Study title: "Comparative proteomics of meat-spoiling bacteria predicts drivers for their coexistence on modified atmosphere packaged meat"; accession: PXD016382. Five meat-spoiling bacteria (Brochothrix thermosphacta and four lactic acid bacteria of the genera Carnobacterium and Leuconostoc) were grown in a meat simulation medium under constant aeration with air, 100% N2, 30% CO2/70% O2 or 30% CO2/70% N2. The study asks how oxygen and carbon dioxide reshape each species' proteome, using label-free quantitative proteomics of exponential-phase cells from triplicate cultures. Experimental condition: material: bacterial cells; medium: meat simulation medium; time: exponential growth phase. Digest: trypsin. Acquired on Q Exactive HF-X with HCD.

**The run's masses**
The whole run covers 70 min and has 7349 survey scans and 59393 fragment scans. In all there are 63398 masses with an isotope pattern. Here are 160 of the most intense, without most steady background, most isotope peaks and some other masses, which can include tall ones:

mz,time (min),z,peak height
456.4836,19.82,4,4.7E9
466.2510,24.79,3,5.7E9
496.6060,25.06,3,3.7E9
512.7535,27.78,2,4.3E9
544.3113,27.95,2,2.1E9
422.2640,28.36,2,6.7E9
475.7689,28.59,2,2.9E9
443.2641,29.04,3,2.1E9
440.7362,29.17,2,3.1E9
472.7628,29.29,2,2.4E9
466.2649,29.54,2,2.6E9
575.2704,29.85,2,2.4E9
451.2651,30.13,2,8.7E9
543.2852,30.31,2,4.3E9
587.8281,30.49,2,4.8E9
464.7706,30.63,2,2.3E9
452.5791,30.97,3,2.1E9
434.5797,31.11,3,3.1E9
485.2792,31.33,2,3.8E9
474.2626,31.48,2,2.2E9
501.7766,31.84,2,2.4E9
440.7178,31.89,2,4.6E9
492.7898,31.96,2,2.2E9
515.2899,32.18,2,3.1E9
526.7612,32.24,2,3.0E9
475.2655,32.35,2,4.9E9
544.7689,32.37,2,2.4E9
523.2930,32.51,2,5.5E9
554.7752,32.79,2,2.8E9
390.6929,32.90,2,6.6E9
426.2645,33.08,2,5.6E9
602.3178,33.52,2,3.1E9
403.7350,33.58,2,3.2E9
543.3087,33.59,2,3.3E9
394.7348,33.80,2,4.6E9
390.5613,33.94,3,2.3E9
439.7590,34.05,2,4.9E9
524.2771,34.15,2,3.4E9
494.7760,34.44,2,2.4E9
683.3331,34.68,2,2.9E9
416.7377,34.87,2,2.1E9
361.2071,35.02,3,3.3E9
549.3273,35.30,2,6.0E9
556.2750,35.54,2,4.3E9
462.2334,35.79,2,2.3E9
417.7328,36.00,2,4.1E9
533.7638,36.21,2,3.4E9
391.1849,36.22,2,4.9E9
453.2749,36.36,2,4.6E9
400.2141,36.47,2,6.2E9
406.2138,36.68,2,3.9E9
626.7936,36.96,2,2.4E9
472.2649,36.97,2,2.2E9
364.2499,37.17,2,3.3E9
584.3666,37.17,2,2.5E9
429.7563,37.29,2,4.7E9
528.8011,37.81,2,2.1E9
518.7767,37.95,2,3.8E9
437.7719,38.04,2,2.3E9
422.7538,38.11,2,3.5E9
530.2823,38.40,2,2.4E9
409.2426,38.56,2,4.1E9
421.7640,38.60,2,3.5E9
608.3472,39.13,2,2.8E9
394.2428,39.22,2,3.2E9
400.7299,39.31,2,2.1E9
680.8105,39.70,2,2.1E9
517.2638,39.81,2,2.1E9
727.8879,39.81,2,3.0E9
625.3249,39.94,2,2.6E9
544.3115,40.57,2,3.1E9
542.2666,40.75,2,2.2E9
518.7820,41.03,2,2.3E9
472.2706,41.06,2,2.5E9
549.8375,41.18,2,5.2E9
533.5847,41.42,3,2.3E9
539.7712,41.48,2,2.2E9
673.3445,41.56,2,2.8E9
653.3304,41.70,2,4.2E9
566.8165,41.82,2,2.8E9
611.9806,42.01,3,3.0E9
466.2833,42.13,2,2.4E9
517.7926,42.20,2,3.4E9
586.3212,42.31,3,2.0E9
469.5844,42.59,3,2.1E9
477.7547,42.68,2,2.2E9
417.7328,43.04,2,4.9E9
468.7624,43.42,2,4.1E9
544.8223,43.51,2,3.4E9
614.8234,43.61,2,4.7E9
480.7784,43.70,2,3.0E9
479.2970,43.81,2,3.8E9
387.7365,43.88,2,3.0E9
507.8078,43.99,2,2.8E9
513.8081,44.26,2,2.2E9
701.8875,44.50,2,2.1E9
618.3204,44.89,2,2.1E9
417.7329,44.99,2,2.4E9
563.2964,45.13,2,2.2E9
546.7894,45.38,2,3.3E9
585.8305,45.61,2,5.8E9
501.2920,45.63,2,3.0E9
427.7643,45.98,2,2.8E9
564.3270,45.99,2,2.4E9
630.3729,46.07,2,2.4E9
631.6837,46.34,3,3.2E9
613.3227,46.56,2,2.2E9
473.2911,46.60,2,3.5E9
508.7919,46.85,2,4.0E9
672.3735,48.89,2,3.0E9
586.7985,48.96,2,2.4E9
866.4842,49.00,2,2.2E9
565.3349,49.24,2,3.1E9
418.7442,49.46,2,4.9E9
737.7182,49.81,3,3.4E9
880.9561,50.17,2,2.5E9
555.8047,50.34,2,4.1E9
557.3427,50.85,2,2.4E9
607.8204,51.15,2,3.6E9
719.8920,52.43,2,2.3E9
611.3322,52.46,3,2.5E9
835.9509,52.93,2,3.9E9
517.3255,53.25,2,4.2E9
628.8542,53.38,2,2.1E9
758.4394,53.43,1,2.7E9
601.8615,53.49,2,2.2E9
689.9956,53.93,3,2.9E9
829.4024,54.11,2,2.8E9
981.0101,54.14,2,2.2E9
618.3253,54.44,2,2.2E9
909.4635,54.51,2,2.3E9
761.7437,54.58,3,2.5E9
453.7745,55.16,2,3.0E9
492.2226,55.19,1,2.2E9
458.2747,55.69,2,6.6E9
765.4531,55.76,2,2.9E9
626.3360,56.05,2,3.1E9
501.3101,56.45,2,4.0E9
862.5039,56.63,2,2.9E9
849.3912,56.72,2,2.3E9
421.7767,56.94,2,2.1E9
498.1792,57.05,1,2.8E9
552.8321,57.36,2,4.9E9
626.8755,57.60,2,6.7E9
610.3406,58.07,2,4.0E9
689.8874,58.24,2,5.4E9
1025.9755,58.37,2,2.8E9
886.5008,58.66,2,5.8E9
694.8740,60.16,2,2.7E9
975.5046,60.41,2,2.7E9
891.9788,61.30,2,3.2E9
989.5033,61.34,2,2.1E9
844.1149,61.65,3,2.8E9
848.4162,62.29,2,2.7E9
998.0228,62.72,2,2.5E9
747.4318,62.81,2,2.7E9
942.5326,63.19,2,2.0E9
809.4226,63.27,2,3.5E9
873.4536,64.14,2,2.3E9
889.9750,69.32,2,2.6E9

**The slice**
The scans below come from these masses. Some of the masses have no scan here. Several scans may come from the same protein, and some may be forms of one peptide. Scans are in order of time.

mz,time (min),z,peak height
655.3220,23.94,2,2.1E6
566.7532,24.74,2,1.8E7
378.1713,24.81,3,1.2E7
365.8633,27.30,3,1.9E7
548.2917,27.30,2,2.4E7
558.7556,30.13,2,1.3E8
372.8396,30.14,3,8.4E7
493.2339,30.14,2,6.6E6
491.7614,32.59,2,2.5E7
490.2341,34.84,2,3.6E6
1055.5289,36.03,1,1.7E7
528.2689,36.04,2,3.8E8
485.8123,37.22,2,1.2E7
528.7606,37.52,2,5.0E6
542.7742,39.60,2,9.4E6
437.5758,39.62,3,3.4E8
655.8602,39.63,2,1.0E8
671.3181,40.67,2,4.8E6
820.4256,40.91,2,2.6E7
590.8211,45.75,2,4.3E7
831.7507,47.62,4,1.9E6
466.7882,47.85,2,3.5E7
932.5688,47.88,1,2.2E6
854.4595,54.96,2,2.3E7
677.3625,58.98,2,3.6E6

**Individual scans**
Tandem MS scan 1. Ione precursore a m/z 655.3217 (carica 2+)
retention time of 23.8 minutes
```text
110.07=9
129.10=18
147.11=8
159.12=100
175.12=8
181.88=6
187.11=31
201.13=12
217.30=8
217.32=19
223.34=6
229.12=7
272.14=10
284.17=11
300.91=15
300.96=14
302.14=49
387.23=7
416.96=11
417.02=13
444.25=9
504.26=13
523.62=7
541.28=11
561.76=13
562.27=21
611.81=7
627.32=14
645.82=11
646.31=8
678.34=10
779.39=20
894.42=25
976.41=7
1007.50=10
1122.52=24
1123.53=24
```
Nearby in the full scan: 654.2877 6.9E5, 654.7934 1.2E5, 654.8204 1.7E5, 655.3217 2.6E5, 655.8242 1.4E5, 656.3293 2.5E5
First choice: SVDIDTHQEHK via the M+1 peak (99%)
Assignments:
immonium H: 110.07
y1-H2O: 129.10
y1: 147.11
a2: 159.12
b2: 187.11
y2: 284.17
b3: 302.14
y8^2: 504.26
y4: 541.28
y9^2: 561.76
y9^2+i: 562.27
precursor-H2O^2: 645.82
precursor-NH3^2: 646.31
y5: 678.34
y6: 779.39
y7: 894.42
y8: 1007.50
y9: 1122.52
y9+i: 1123.53

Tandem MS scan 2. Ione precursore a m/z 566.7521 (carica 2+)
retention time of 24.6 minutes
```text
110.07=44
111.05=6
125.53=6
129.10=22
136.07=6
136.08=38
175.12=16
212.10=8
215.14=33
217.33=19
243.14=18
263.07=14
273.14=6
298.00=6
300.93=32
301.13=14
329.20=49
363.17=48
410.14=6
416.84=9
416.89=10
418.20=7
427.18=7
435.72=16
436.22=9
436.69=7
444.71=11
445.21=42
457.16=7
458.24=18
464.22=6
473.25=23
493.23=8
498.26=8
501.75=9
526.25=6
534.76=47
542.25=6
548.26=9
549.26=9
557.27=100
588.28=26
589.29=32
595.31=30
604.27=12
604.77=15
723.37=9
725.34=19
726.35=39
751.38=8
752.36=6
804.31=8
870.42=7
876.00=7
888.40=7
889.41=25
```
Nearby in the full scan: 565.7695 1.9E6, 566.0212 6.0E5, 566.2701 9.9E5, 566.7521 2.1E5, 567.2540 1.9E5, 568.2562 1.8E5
First choice: M[+15.9949]DFQHEPGR (99%)
Assignments:
immonium H: 110.07
y1: 175.12
b2: 263.07
y3: 329.20
b3: 410.14
y7^2: 435.72
y4: 458.24
y8^2: 493.23
precursor-CH4SO^2: 534.76
y5: 595.31
y6: 723.37
b6: 804.31
y7: 870.42

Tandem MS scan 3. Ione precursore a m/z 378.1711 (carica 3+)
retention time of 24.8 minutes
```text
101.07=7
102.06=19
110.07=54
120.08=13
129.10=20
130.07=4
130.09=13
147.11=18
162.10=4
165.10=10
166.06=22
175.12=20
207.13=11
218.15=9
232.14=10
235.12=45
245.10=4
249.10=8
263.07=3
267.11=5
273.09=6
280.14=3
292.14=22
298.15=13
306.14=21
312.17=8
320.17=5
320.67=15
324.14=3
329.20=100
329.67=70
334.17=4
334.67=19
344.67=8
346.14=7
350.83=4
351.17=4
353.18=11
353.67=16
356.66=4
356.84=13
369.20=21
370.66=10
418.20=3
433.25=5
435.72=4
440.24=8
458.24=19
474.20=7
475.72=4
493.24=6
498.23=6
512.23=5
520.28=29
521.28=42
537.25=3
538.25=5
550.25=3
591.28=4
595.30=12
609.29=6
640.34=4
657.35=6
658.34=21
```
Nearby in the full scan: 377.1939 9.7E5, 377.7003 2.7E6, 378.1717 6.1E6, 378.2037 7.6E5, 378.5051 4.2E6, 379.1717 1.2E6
Same neutral mass as scan 2, at another charge and at about the same time. Shared peaks include scan 2's b2, y1, y3, y4, y5, y7^2 and y8^2.
First choice: M[+15.9949]DFQHEPGR (99%)
Assignments:
immonium Q: 101.07
immonium E: 102.06
immonium H: 110.07
immonium F: 120.08
y3^2: 165.10
y1: 175.12
y2: 232.14
b2: 263.07
y5^2: 298.15
y3-NH3: 312.17
y3: 329.20
b3-CH4SO: 346.14
y6-H2O^2: 353.18
y6-NH3^2: 353.67
precursor-CH4SO^3: 356.84
y7^2: 435.72
y4: 458.24
b4-CH4SO: 474.20
y8^2: 493.24
y5: 595.30

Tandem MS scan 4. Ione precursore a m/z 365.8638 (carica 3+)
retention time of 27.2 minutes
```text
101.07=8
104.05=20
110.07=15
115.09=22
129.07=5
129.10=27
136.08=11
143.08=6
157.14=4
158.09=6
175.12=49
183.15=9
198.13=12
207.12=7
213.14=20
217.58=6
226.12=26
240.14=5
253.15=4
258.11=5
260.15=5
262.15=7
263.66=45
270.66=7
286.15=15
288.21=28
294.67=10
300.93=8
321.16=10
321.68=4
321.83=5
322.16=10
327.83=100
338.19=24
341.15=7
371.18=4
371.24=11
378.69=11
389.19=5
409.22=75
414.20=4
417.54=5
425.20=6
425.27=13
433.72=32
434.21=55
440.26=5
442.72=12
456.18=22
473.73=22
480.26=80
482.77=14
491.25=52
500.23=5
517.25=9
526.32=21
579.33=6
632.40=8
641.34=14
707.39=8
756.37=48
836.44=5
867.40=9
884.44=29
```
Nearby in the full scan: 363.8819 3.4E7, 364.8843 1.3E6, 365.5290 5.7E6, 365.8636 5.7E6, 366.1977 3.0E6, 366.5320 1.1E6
First choice: MKEQVAAYR (99%)
Assignments:
immonium Q: 101.07
immonium M: 104.05
immonium Y: 136.08
y1-NH3: 158.09
y1: 175.12
b2: 260.15
y2-NH3: 321.16
y2: 338.19
b7-NH3^2: 371.18
b3: 389.19
y3: 409.22
y4: 480.26
y8^2: 482.77
b4-NH3: 500.23
b4: 517.25
y5: 579.33
y6: 707.39
y7: 836.44

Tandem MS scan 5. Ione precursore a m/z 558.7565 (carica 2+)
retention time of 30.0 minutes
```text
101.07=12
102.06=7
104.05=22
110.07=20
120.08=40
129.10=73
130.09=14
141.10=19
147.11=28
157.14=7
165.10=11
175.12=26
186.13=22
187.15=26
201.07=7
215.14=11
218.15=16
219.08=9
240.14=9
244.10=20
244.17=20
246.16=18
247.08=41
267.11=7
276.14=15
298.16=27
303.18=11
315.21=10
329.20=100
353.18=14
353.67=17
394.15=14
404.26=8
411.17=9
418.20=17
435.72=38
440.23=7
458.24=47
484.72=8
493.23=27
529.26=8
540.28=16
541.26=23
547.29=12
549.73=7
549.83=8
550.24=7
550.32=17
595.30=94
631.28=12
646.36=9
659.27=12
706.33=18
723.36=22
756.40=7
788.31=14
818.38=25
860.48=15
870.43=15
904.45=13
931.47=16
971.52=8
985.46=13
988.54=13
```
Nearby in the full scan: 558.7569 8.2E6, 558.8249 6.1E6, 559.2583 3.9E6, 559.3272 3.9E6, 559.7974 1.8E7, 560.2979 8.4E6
Against scan 2, this peptide measures about 15.99 Da lighter. Shared peaks include scan 2's y1, y3, y4, y5, y6, y7, y7^2 and y8^2. Moved by the same mass: scan 2's b2 to 247.08, b3 to 394.15, b6 to 788.31.
First choice: MDFQHEPGR (99%)
Assignments:
immonium Q: 101.07
immonium E: 102.06
immonium M: 104.05
immonium H: 110.07
immonium F: 120.08
y1: 175.12
a2: 219.08
b2: 247.08
internal HE: 267.11
internal FQ: 276.14
y5^2: 298.16
y3: 329.20
y6-H2O^2: 353.18
y6-NH3^2: 353.67
b3: 394.15
y7^2: 435.72
y4-H2O: 440.23
y4: 458.24
y8-NH3^2: 484.72
y8^2: 493.23
y5: 595.30
a5: 631.28
b5: 659.27
y6: 723.36
b6: 788.31
y7: 870.43
y8: 985.46

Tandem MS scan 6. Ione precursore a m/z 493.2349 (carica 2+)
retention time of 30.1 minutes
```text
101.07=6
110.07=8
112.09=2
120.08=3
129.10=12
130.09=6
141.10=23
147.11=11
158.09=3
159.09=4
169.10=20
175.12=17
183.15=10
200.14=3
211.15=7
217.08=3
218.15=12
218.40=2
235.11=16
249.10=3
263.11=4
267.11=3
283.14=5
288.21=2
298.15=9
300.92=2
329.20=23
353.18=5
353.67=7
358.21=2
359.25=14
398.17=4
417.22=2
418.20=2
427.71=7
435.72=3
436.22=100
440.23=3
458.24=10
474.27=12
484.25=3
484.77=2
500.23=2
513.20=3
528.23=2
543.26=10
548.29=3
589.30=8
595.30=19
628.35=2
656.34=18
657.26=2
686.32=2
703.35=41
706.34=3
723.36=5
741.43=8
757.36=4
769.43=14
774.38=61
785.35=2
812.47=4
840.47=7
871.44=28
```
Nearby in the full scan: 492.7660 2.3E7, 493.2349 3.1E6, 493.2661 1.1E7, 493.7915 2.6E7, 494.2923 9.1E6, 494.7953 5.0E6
Against scan 5, this peptide measures about 131.04 Da lighter. Recurring here: that scan's y1, y3, y4, y5, y5^2, y6 and y7^2. Moved by the same mass: that scan's b3 to 263.11 (b2 here), b5 to 528.23 (b4 here).
First choice: DFQHEPGR (99%)
Assignments:
immonium Q: 101.07
immonium H: 110.07
immonium R-NH3: 112.09
immonium F: 120.08
y1-NH3: 158.09
y1: 175.12
a2: 235.11
b2: 263.11
y5^2: 298.15
y3: 329.20
y6-H2O^2: 353.18
y6-NH3^2: 353.67
y7^2: 435.72
y4-H2O: 440.23
y4: 458.24
a4: 500.23
b4: 528.23
y5: 595.30
y6-NH3: 706.34
y6: 723.36
Apparently also in the isolation window: IPANDDAIR (2+), giving b2 211.15, y2 288.21, y3 359.25, y4 474.27, y5 589.30, y6 703.35, y7 774.38, y8 871.44

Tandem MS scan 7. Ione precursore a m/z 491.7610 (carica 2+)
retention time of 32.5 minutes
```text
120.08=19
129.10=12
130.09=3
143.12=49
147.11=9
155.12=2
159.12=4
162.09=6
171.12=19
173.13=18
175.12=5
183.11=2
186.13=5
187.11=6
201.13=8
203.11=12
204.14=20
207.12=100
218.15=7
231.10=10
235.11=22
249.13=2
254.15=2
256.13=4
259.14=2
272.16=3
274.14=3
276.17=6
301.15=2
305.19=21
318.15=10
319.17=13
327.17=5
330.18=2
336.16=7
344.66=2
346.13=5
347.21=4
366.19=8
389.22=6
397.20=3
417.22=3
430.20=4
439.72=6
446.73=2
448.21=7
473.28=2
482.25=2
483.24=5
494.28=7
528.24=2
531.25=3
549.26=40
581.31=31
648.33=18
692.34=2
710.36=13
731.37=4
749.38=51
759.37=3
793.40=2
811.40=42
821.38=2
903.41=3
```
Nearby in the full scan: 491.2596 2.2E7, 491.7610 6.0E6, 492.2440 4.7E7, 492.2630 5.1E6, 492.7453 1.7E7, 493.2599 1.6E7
First choice: AVTESFATR via the M+1 peak (99%)
Assignments:
immonium F: 120.08
a2: 143.12
b2: 171.12
y1: 175.12
b3-H2O: 254.15
y2-NH3: 259.14
b3: 272.16
y2: 276.17
y3-NH3: 330.18
y3: 347.21
y7-H2O^2: 397.20
y8-H2O^2: 446.73
precursor-H2O^2: 482.25
y4: 494.28
y5: 581.31
y6-H2O: 692.34
y6: 710.36
y7-H2O: 793.40
y7: 811.40

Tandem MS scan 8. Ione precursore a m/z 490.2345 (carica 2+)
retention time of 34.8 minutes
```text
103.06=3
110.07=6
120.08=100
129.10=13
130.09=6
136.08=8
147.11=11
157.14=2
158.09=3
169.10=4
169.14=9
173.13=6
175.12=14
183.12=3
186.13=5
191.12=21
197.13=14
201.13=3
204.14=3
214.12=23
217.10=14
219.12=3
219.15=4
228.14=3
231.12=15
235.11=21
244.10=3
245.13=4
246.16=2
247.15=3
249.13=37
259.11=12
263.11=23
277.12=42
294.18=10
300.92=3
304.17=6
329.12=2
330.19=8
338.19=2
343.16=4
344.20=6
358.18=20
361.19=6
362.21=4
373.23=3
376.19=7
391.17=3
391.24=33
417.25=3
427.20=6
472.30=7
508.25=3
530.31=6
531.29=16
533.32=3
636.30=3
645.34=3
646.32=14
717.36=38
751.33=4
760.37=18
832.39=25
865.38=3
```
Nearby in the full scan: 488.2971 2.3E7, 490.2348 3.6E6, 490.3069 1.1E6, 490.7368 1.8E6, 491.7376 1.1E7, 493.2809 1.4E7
First choice: FDADNIER (99%)
Assignments:
immonium F: 120.08
y1-NH3: 158.09
y1: 175.12
a2: 235.11
b2: 263.11
y2: 304.17
internal DNI: 343.16
y3: 417.25
y4: 531.29
y5: 646.32
y6: 717.36
y7: 832.39

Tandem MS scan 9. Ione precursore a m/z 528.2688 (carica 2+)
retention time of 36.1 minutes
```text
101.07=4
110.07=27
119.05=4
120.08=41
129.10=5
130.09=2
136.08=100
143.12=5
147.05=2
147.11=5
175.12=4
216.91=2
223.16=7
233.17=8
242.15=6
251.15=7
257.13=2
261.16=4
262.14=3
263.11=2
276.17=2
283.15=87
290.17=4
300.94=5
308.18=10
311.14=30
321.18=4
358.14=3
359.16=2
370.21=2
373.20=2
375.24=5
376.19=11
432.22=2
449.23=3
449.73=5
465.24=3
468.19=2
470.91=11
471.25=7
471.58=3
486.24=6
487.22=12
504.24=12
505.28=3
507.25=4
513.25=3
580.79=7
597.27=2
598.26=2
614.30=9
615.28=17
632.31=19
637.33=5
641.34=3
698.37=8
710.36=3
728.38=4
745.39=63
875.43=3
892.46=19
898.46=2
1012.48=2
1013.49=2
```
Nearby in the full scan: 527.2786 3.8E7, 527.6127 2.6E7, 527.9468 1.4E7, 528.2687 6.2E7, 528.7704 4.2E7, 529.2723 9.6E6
First choice: YFLQQNDK (99%)
Assignments:
immonium Q: 101.07
immonium F: 120.08
y1-H2O: 129.10
y1-NH3: 130.09
immonium Y: 136.08
y1: 147.11
internal FL-CO: 233.17
internal LQ: 242.15
internal QQ: 257.13
internal FL: 261.16
y2: 262.14
a2: 283.15
b2: 311.14
internal QND: 358.14
y3-NH3: 359.16
internal LQQ: 370.21
y6^2: 373.20
y3: 376.19
y4-H2O: 486.24
y4-NH3: 487.22
y5-H2O: 614.30
y5-NH3: 615.28
y5: 632.31
y6: 745.39
y7-NH3: 875.43
y7: 892.46
Apparently also in the isolation window: AVHLFDAQGHEVTR (3+), giving y1 175.12, y2 276.17, b3 308.18, y3 375.24, y5 641.34, y6 698.37

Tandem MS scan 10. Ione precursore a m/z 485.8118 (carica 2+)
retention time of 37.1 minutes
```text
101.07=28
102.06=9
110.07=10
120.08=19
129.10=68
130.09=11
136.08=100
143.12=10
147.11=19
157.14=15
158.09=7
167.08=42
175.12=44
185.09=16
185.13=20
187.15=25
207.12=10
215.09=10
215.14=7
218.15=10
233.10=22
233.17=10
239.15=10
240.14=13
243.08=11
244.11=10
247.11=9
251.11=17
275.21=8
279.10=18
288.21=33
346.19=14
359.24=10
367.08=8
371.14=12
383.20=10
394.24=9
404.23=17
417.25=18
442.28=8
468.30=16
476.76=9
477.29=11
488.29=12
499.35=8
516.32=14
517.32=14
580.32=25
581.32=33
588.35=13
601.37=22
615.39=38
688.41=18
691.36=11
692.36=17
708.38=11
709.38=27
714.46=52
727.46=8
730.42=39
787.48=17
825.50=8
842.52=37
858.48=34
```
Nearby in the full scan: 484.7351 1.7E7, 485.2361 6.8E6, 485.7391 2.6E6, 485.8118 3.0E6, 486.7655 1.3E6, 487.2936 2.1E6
First choice: KQLLEAIR (99%)
Assignments:
immonium Q: 101.07
immonium E: 102.06
y1-NH3: 158.09
y1: 175.12
b4-H2O^2: 233.17
b2-H2O: 239.15
b2-NH3: 240.14
y2: 288.21
y3: 359.24
y4: 488.29
y5: 601.37
y6: 714.46
y7-NH3: 825.50
y7: 842.52

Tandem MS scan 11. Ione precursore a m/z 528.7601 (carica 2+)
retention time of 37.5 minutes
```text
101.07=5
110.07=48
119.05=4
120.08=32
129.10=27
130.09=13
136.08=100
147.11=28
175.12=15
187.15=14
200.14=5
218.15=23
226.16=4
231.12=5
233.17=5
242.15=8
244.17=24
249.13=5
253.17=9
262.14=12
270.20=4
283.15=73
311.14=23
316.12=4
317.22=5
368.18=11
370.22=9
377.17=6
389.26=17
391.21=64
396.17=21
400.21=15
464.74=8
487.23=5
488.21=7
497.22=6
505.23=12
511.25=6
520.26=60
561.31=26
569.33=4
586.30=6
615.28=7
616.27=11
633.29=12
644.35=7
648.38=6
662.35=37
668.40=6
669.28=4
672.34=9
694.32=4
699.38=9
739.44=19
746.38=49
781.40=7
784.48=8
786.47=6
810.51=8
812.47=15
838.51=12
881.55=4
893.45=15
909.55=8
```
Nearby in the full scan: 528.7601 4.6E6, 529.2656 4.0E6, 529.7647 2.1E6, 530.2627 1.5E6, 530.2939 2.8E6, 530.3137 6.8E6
Relative to scan 9, the neutral mass is about 0.98 Da heavier. The peaks in common include scan 9's b2, y1 and y2. Shifted by that mass: that scan's y3 to 377.17, y5 to 633.29, y6 to 746.38, y7 to 893.45.
First choice: YFLQQN[+0.9840]DK (98%)
Assignments:
immonium Q: 101.07
immonium F: 120.08
y1-H2O: 129.10
y1-NH3: 130.09
immonium Y: 136.08
y1: 147.11
y2: 262.14
a2: 283.15
b2: 311.14
y3: 377.17
y4-H2O: 487.23
y4-NH3: 488.21
y4: 505.23
y5-H2O: 615.28
y5-NH3: 616.27
y5: 633.29
y6: 746.38
y7: 893.45

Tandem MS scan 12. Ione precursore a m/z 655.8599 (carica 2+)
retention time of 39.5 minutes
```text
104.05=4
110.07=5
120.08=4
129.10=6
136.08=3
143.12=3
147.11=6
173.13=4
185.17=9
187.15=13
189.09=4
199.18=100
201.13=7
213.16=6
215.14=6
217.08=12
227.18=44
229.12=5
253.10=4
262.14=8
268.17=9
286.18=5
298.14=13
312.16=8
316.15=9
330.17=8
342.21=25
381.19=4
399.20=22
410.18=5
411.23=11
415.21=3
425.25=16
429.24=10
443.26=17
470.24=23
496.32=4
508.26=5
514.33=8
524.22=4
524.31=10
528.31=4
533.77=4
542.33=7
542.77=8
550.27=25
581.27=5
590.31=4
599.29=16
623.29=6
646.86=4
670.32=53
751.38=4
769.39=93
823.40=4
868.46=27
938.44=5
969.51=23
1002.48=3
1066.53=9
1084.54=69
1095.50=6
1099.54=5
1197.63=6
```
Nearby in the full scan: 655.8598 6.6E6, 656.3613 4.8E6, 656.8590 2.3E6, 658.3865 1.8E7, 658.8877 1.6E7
First choice: LLDTVVAEAHDK (99%)
Assignments:
immonium H: 110.07
y1-H2O: 129.10
y1: 147.11
internal TV-CO: 173.13
internal DT-CO: 189.09
a2: 199.18
internal TV: 201.13
internal DT: 217.08
b2: 227.18
internal LD: 229.12
internal HD: 253.10
y2: 262.14
internal DTV-H2O: 298.14
internal LDT-H2O: 312.16
internal DTV: 316.15
internal LDT: 330.17
b3: 342.21
y3-H2O: 381.19
y3: 399.20
b4-H2O: 425.25
internal LDTV: 429.24
b4: 443.26
y4: 470.24
a5: 514.33
b5-H2O: 524.31
y10-H2O^2: 533.77
b5: 542.33
y10^2: 542.77
y5-H2O: 581.27
y11-H2O^2: 590.31
y5: 599.29
precursor-H2O^2: 646.86
y6: 670.32
y7-H2O: 751.38
y7: 769.39
y8: 868.46
y9: 969.51
y10-H2O: 1066.53
y10: 1084.54
y11: 1197.63

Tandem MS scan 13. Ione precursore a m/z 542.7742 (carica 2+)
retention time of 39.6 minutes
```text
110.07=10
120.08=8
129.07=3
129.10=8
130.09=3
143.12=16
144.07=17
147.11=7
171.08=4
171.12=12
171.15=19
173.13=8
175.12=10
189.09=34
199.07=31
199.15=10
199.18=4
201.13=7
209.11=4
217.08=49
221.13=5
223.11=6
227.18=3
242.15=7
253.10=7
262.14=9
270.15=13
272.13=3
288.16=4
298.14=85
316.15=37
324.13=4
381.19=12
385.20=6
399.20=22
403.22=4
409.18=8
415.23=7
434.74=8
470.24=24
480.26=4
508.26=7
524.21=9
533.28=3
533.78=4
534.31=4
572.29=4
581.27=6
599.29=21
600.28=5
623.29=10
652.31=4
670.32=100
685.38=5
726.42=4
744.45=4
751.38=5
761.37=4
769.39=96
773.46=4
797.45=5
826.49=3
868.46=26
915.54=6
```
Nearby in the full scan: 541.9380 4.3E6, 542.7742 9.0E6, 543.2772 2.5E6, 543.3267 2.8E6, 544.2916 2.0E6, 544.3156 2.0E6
Compared with scan 12, this peptide measures about 226.17 Da lighter. The two peak together, so the shorter may have broken off the longer in the ion source. Recurring here: that scan's y1, y2, y3, y4, y5, y6, y7 and y8. Shifted by that mass: that scan's b4 to 217.08 (b2 here), b5 to 316.15 (b3 here).
First choice: DTVVAEAHDK (99%)
Assignments:
immonium H: 110.07
y1-H2O: 129.10
y1-NH3: 130.09
internal VA-CO: 143.12
y1: 147.11
internal VA: 171.12
internal VV-CO: 171.15
internal TV-CO: 173.13
a2: 189.09
b2-H2O: 199.07
internal VV: 199.15
internal TV: 201.13
internal AH: 209.11
b2: 217.08
internal HD: 253.10
y2: 262.14
internal AEA: 272.13
a3: 288.16
b3-H2O: 298.14
b3: 316.15
internal AHD: 324.13
y3-H2O: 381.19
y7^2: 385.20
y3: 399.20
internal AEAH: 409.18
b4: 415.23
y8^2: 434.74
y4: 470.24
y5-H2O: 581.27
y5: 599.29
y6-H2O: 652.31
y6: 670.32
y7-H2O: 751.38
y7: 769.39
y8: 868.46

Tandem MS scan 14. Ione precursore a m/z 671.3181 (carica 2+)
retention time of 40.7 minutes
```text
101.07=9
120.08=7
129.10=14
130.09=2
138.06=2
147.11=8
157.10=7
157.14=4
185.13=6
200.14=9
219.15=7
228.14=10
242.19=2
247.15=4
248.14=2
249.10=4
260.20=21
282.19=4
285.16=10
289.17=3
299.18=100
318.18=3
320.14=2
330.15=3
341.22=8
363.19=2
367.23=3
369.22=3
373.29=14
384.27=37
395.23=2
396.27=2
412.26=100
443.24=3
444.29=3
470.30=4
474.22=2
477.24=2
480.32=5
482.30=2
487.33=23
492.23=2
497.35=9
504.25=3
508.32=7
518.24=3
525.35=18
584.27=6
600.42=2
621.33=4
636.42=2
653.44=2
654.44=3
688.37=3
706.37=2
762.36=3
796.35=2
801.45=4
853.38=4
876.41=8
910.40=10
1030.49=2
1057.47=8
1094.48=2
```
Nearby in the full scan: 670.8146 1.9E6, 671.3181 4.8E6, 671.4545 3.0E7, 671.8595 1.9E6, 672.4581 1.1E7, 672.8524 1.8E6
First choice: GVQFGGGFDNSEK (90%)
Assignments:
immonium Q: 101.07
immonium F: 120.08
a2: 129.10
y1-NH3: 130.09
y1: 147.11
b2: 157.10
b3: 285.16
y3: 363.19
y4: 477.24
y11-H2O^2: 584.27
y7: 796.35
y8: 853.38
y9: 910.40
y10: 1057.47

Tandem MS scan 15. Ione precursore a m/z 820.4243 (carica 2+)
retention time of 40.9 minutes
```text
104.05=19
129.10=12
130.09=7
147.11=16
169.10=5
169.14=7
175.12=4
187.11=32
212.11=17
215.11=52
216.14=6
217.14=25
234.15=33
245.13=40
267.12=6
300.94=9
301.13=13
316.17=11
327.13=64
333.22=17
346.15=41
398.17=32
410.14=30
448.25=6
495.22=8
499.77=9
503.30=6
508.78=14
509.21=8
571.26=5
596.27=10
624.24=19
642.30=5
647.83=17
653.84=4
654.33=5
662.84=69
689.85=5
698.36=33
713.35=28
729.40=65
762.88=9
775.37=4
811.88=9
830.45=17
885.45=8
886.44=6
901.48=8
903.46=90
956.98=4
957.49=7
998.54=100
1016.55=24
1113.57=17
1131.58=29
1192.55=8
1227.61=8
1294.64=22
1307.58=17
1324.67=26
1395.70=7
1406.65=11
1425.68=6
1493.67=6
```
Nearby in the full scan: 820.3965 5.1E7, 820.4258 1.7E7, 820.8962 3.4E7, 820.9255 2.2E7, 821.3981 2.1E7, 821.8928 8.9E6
First choice: IMAPNDPATPENTLR (90%)
Assignments:
immonium M: 104.05
y1: 175.12
a2: 217.14
b2: 245.13
b3: 316.17
internal PND: 327.13
internal APND: 398.17
internal PNDPA: 495.22
y9^2: 499.77
y4: 503.30
internal PNDPAT: 596.27
b6: 642.30
y12-H2O^2: 653.84
y12-NH3^2: 654.33
y12^2: 662.84
y13-NH3^2: 689.85
y13^2: 698.36
y6: 729.40
y7: 830.45
y8: 901.48
y9: 998.54
y10: 1113.57
y11: 1227.61
y12: 1324.67
y13: 1395.70

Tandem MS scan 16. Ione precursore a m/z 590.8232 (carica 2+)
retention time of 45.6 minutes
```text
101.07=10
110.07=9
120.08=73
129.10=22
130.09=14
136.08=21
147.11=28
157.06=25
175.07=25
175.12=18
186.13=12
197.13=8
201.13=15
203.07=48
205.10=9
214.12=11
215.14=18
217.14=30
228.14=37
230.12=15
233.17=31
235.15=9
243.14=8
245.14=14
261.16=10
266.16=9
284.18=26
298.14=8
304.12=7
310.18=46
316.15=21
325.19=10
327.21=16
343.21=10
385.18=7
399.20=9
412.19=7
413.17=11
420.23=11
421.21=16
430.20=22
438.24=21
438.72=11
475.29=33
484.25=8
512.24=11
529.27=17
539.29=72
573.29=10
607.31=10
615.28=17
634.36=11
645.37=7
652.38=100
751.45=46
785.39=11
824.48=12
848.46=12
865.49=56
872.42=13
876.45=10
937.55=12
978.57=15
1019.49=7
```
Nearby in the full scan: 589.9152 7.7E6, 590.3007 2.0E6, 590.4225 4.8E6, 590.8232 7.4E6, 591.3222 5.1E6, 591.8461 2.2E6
First choice: SDLNVLTQYK (99%)
Assignments:
immonium Q: 101.07
y1-H2O: 129.10
y1-NH3: 130.09
immonium Y: 136.08
y1: 147.11
a2: 175.07
internal NV-CO: 186.13
internal LT-H2O: 197.13
b2: 203.07
internal NV: 214.12
internal LT: 215.14
internal LN: 228.14
internal TQ: 230.12
b3-H2O: 298.14
y2: 310.18
b3: 316.15
internal LNV: 327.21
b4-H2O: 412.19
b4-NH3: 413.17
y3-H2O: 420.23
y3-NH3: 421.21
b4: 430.20
y3: 438.24
b5-NH3: 512.24
b5: 529.27
y4: 539.29
y5-H2O: 634.36
y5: 652.38
y6: 751.45
y7-NH3: 848.46
y7: 865.49
y8: 978.57

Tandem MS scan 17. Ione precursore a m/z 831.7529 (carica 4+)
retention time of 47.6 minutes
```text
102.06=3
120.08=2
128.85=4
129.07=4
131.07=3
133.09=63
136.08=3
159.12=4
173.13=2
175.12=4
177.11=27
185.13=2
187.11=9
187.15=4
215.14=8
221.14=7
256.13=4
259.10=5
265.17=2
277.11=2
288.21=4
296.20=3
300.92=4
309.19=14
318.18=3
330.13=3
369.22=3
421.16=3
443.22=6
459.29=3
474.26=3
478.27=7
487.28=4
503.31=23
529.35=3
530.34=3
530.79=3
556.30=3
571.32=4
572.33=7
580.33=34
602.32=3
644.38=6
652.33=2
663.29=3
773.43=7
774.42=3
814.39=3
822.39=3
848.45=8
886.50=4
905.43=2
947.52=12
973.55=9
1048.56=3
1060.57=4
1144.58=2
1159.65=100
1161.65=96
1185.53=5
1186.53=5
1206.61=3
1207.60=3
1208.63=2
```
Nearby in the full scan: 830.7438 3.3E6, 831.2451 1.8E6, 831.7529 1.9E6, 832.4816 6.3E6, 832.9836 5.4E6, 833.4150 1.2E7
First choice: no peptide assigned

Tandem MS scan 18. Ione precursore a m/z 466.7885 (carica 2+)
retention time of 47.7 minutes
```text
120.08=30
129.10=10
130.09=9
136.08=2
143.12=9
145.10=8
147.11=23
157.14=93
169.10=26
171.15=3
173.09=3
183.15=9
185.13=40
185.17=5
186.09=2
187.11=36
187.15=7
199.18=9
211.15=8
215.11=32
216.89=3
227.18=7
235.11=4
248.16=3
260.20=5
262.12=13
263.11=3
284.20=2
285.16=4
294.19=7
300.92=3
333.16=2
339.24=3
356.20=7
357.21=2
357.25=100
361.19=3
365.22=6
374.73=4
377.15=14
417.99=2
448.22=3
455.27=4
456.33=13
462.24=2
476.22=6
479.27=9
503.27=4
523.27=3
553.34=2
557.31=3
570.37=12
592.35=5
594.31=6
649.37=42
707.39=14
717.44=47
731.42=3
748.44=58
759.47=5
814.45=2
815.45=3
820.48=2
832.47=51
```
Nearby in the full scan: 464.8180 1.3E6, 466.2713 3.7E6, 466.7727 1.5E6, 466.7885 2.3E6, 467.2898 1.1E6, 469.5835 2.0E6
First choice: AIVGINAFK (99%)
Assignments:
immonium F: 120.08
y1-H2O: 129.10
y1-NH3: 130.09
y1: 147.11
a2: 157.14
b2: 185.13
b3: 284.20
internal GIN: 285.16
y2: 294.19
internal NAF: 333.16
internal GINA: 356.20
y3: 365.22
y7^2: 374.73
y4-NH3: 462.24
y4: 479.27
y5: 592.35
y6: 649.37
y7-NH3: 731.42
y7: 748.44
Apparently also in the isolation window: VDFNVPIK (2+), giving b2 215.11, y2 260.20, y3 357.25, y4 456.33, b4 476.22, y5 570.37, y6 717.44, y7 832.47

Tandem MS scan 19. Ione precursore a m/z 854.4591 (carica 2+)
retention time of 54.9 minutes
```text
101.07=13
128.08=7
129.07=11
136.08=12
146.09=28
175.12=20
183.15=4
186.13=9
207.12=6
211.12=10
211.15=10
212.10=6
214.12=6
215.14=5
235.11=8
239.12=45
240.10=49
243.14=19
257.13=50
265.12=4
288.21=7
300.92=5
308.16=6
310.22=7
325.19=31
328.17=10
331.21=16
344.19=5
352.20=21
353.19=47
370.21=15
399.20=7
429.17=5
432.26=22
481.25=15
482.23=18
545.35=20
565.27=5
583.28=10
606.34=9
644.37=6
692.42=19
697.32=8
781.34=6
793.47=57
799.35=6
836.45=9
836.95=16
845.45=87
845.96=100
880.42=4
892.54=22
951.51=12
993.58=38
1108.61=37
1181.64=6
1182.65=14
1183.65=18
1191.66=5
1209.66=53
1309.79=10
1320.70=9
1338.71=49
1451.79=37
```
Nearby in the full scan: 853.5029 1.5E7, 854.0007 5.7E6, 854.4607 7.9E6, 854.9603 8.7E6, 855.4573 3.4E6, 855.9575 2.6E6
First choice: QQIETDTVTFLTGVR (99%)
Assignments:
a1: 101.07
y1: 175.12
internal LT: 215.14
b2-H2O: 239.12
b2-NH3: 240.10
internal IE: 243.14
b2: 257.13
y3: 331.21
internal IET: 344.19
b3-H2O: 352.20
b3-NH3: 353.19
b3: 370.21
y4: 432.26
b4-H2O: 481.25
b4-NH3: 482.23
y5: 545.35
b5-NH3: 583.28
y6: 692.42
b6-H2O: 697.32
y7: 793.47
b7-NH3: 799.35
precursor-H2O^2: 845.45
precursor-H2O^2+i: 845.96
y8: 892.54
y9: 993.58
y10: 1108.61
y11-H2O: 1191.66
y11: 1209.66
y12-H2O: 1320.70
y12: 1338.71
y13: 1451.79

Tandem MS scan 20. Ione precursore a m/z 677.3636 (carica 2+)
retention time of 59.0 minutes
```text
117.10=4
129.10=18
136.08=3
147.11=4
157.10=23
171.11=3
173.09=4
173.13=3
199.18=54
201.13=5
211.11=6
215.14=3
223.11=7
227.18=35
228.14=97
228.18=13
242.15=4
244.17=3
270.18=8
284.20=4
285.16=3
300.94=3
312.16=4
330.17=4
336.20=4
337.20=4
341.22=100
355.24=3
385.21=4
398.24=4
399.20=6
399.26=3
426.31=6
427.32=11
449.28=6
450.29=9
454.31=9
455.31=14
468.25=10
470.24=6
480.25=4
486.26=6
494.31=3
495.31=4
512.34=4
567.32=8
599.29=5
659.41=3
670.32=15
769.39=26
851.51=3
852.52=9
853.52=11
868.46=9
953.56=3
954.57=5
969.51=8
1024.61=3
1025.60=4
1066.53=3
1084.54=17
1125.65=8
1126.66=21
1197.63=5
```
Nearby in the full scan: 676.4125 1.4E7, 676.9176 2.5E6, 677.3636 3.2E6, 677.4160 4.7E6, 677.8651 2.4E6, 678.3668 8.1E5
Compared with scan 12, the neutral mass is about 43.01 Da heavier. Recurring here: that scan's y1, y4, y6, y7, y8, y9, y10 and y11. Moved by the same mass: that scan's b2 to 270.18, b3 to 385.21, b4 to 486.26.
First choice: [+43.0058]-LLDTVVAEAHDK (85%)
Assignments:
a1: 129.10
y1: 147.11
b1: 157.10
b2: 270.18
internal LDT-H2O: 312.16
internal LDT: 330.17
b3: 385.21
b4-H2O: 468.25
y4: 470.24
b4: 486.26
b5-H2O: 567.32
y6: 670.32
y7: 769.39
y8: 868.46
y9: 969.51
y10-H2O: 1066.53
y10: 1084.54
y11: 1197.63

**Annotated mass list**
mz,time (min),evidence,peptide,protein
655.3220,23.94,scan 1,SVDIDTHQEHK via the M+1 peak,aroC
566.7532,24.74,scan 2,M[+15.9949]DFQHEPGR,N-acetyltransferase (A0A9Q3XTE1)
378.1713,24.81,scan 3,M[+15.9949]DFQHEPGR,N-acetyltransferase (A0A9Q3XTE1)
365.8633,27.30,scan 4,MKEQVAAYR,aroC
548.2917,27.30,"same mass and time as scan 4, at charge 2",MKEQVAAYR,aroC
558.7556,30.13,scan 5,MDFQHEPGR,N-acetyltransferase (A0A9Q3XTE1)
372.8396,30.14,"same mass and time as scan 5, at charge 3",MDFQHEPGR,N-acetyltransferase (A0A9Q3XTE1)
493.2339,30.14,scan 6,DFQHEPGR,N-acetyltransferase (A0A9Q3XTE1)
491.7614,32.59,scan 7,AVTESFATR via the M+1 peak,aroC
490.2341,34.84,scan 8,FDADNIER,aroC
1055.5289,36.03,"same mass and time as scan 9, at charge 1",YFLQQNDK,N-acetyltransferase (A0A9Q3XTE1)
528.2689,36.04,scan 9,YFLQQNDK,N-acetyltransferase (A0A9Q3XTE1)
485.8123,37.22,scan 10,KQLLEAIR,tagD
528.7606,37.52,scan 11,YFLQQN[+0.9840]DK,N-acetyltransferase (A0A9Q3XTE1)
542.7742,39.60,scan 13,DTVVAEAHDK,N-acetyltransferase (A0A9Q3XTE1)
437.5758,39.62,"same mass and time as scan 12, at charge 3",LLDTVVAEAHDK,N-acetyltransferase (A0A9Q3XTE1)
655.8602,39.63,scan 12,LLDTVVAEAHDK,N-acetyltransferase (A0A9Q3XTE1)
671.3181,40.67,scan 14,GVQFGGGFDNSEK,aroC
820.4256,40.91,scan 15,IMAPNDPATPENTLR,aroC
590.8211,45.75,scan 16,SDLNVLTQYK,aroC
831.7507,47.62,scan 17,not assigned,-
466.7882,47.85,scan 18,AIVGINAFK,aroC
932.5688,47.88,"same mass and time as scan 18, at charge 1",AIVGINAFK,aroC
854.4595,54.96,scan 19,QQIETDTVTFLTGVR,aroC
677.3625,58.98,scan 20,[+43.0058]-LLDTVVAEAHDK,N-acetyltransferase (A0A9Q3XTE1)

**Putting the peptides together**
- Scans 1, 4, 7, 8, 14, 15, 16, 18 and 19: 9 peptides of Chorismate synthase (aroC, A0ABM9V1U7). These scans cover residues 49-63, 87-101, 170-179, 186-194, 250-271, 326-336 and 370-386 of its 392 residues.
- Scans 2, 3, 5, 6, 9, 11, 12, 13 and 20: 5 peptides of N-acetyltransferase (KIJ12_00145, A0A9Q3XTE1). These scans cover residues 2-18 and 54-65 of its 94 residues.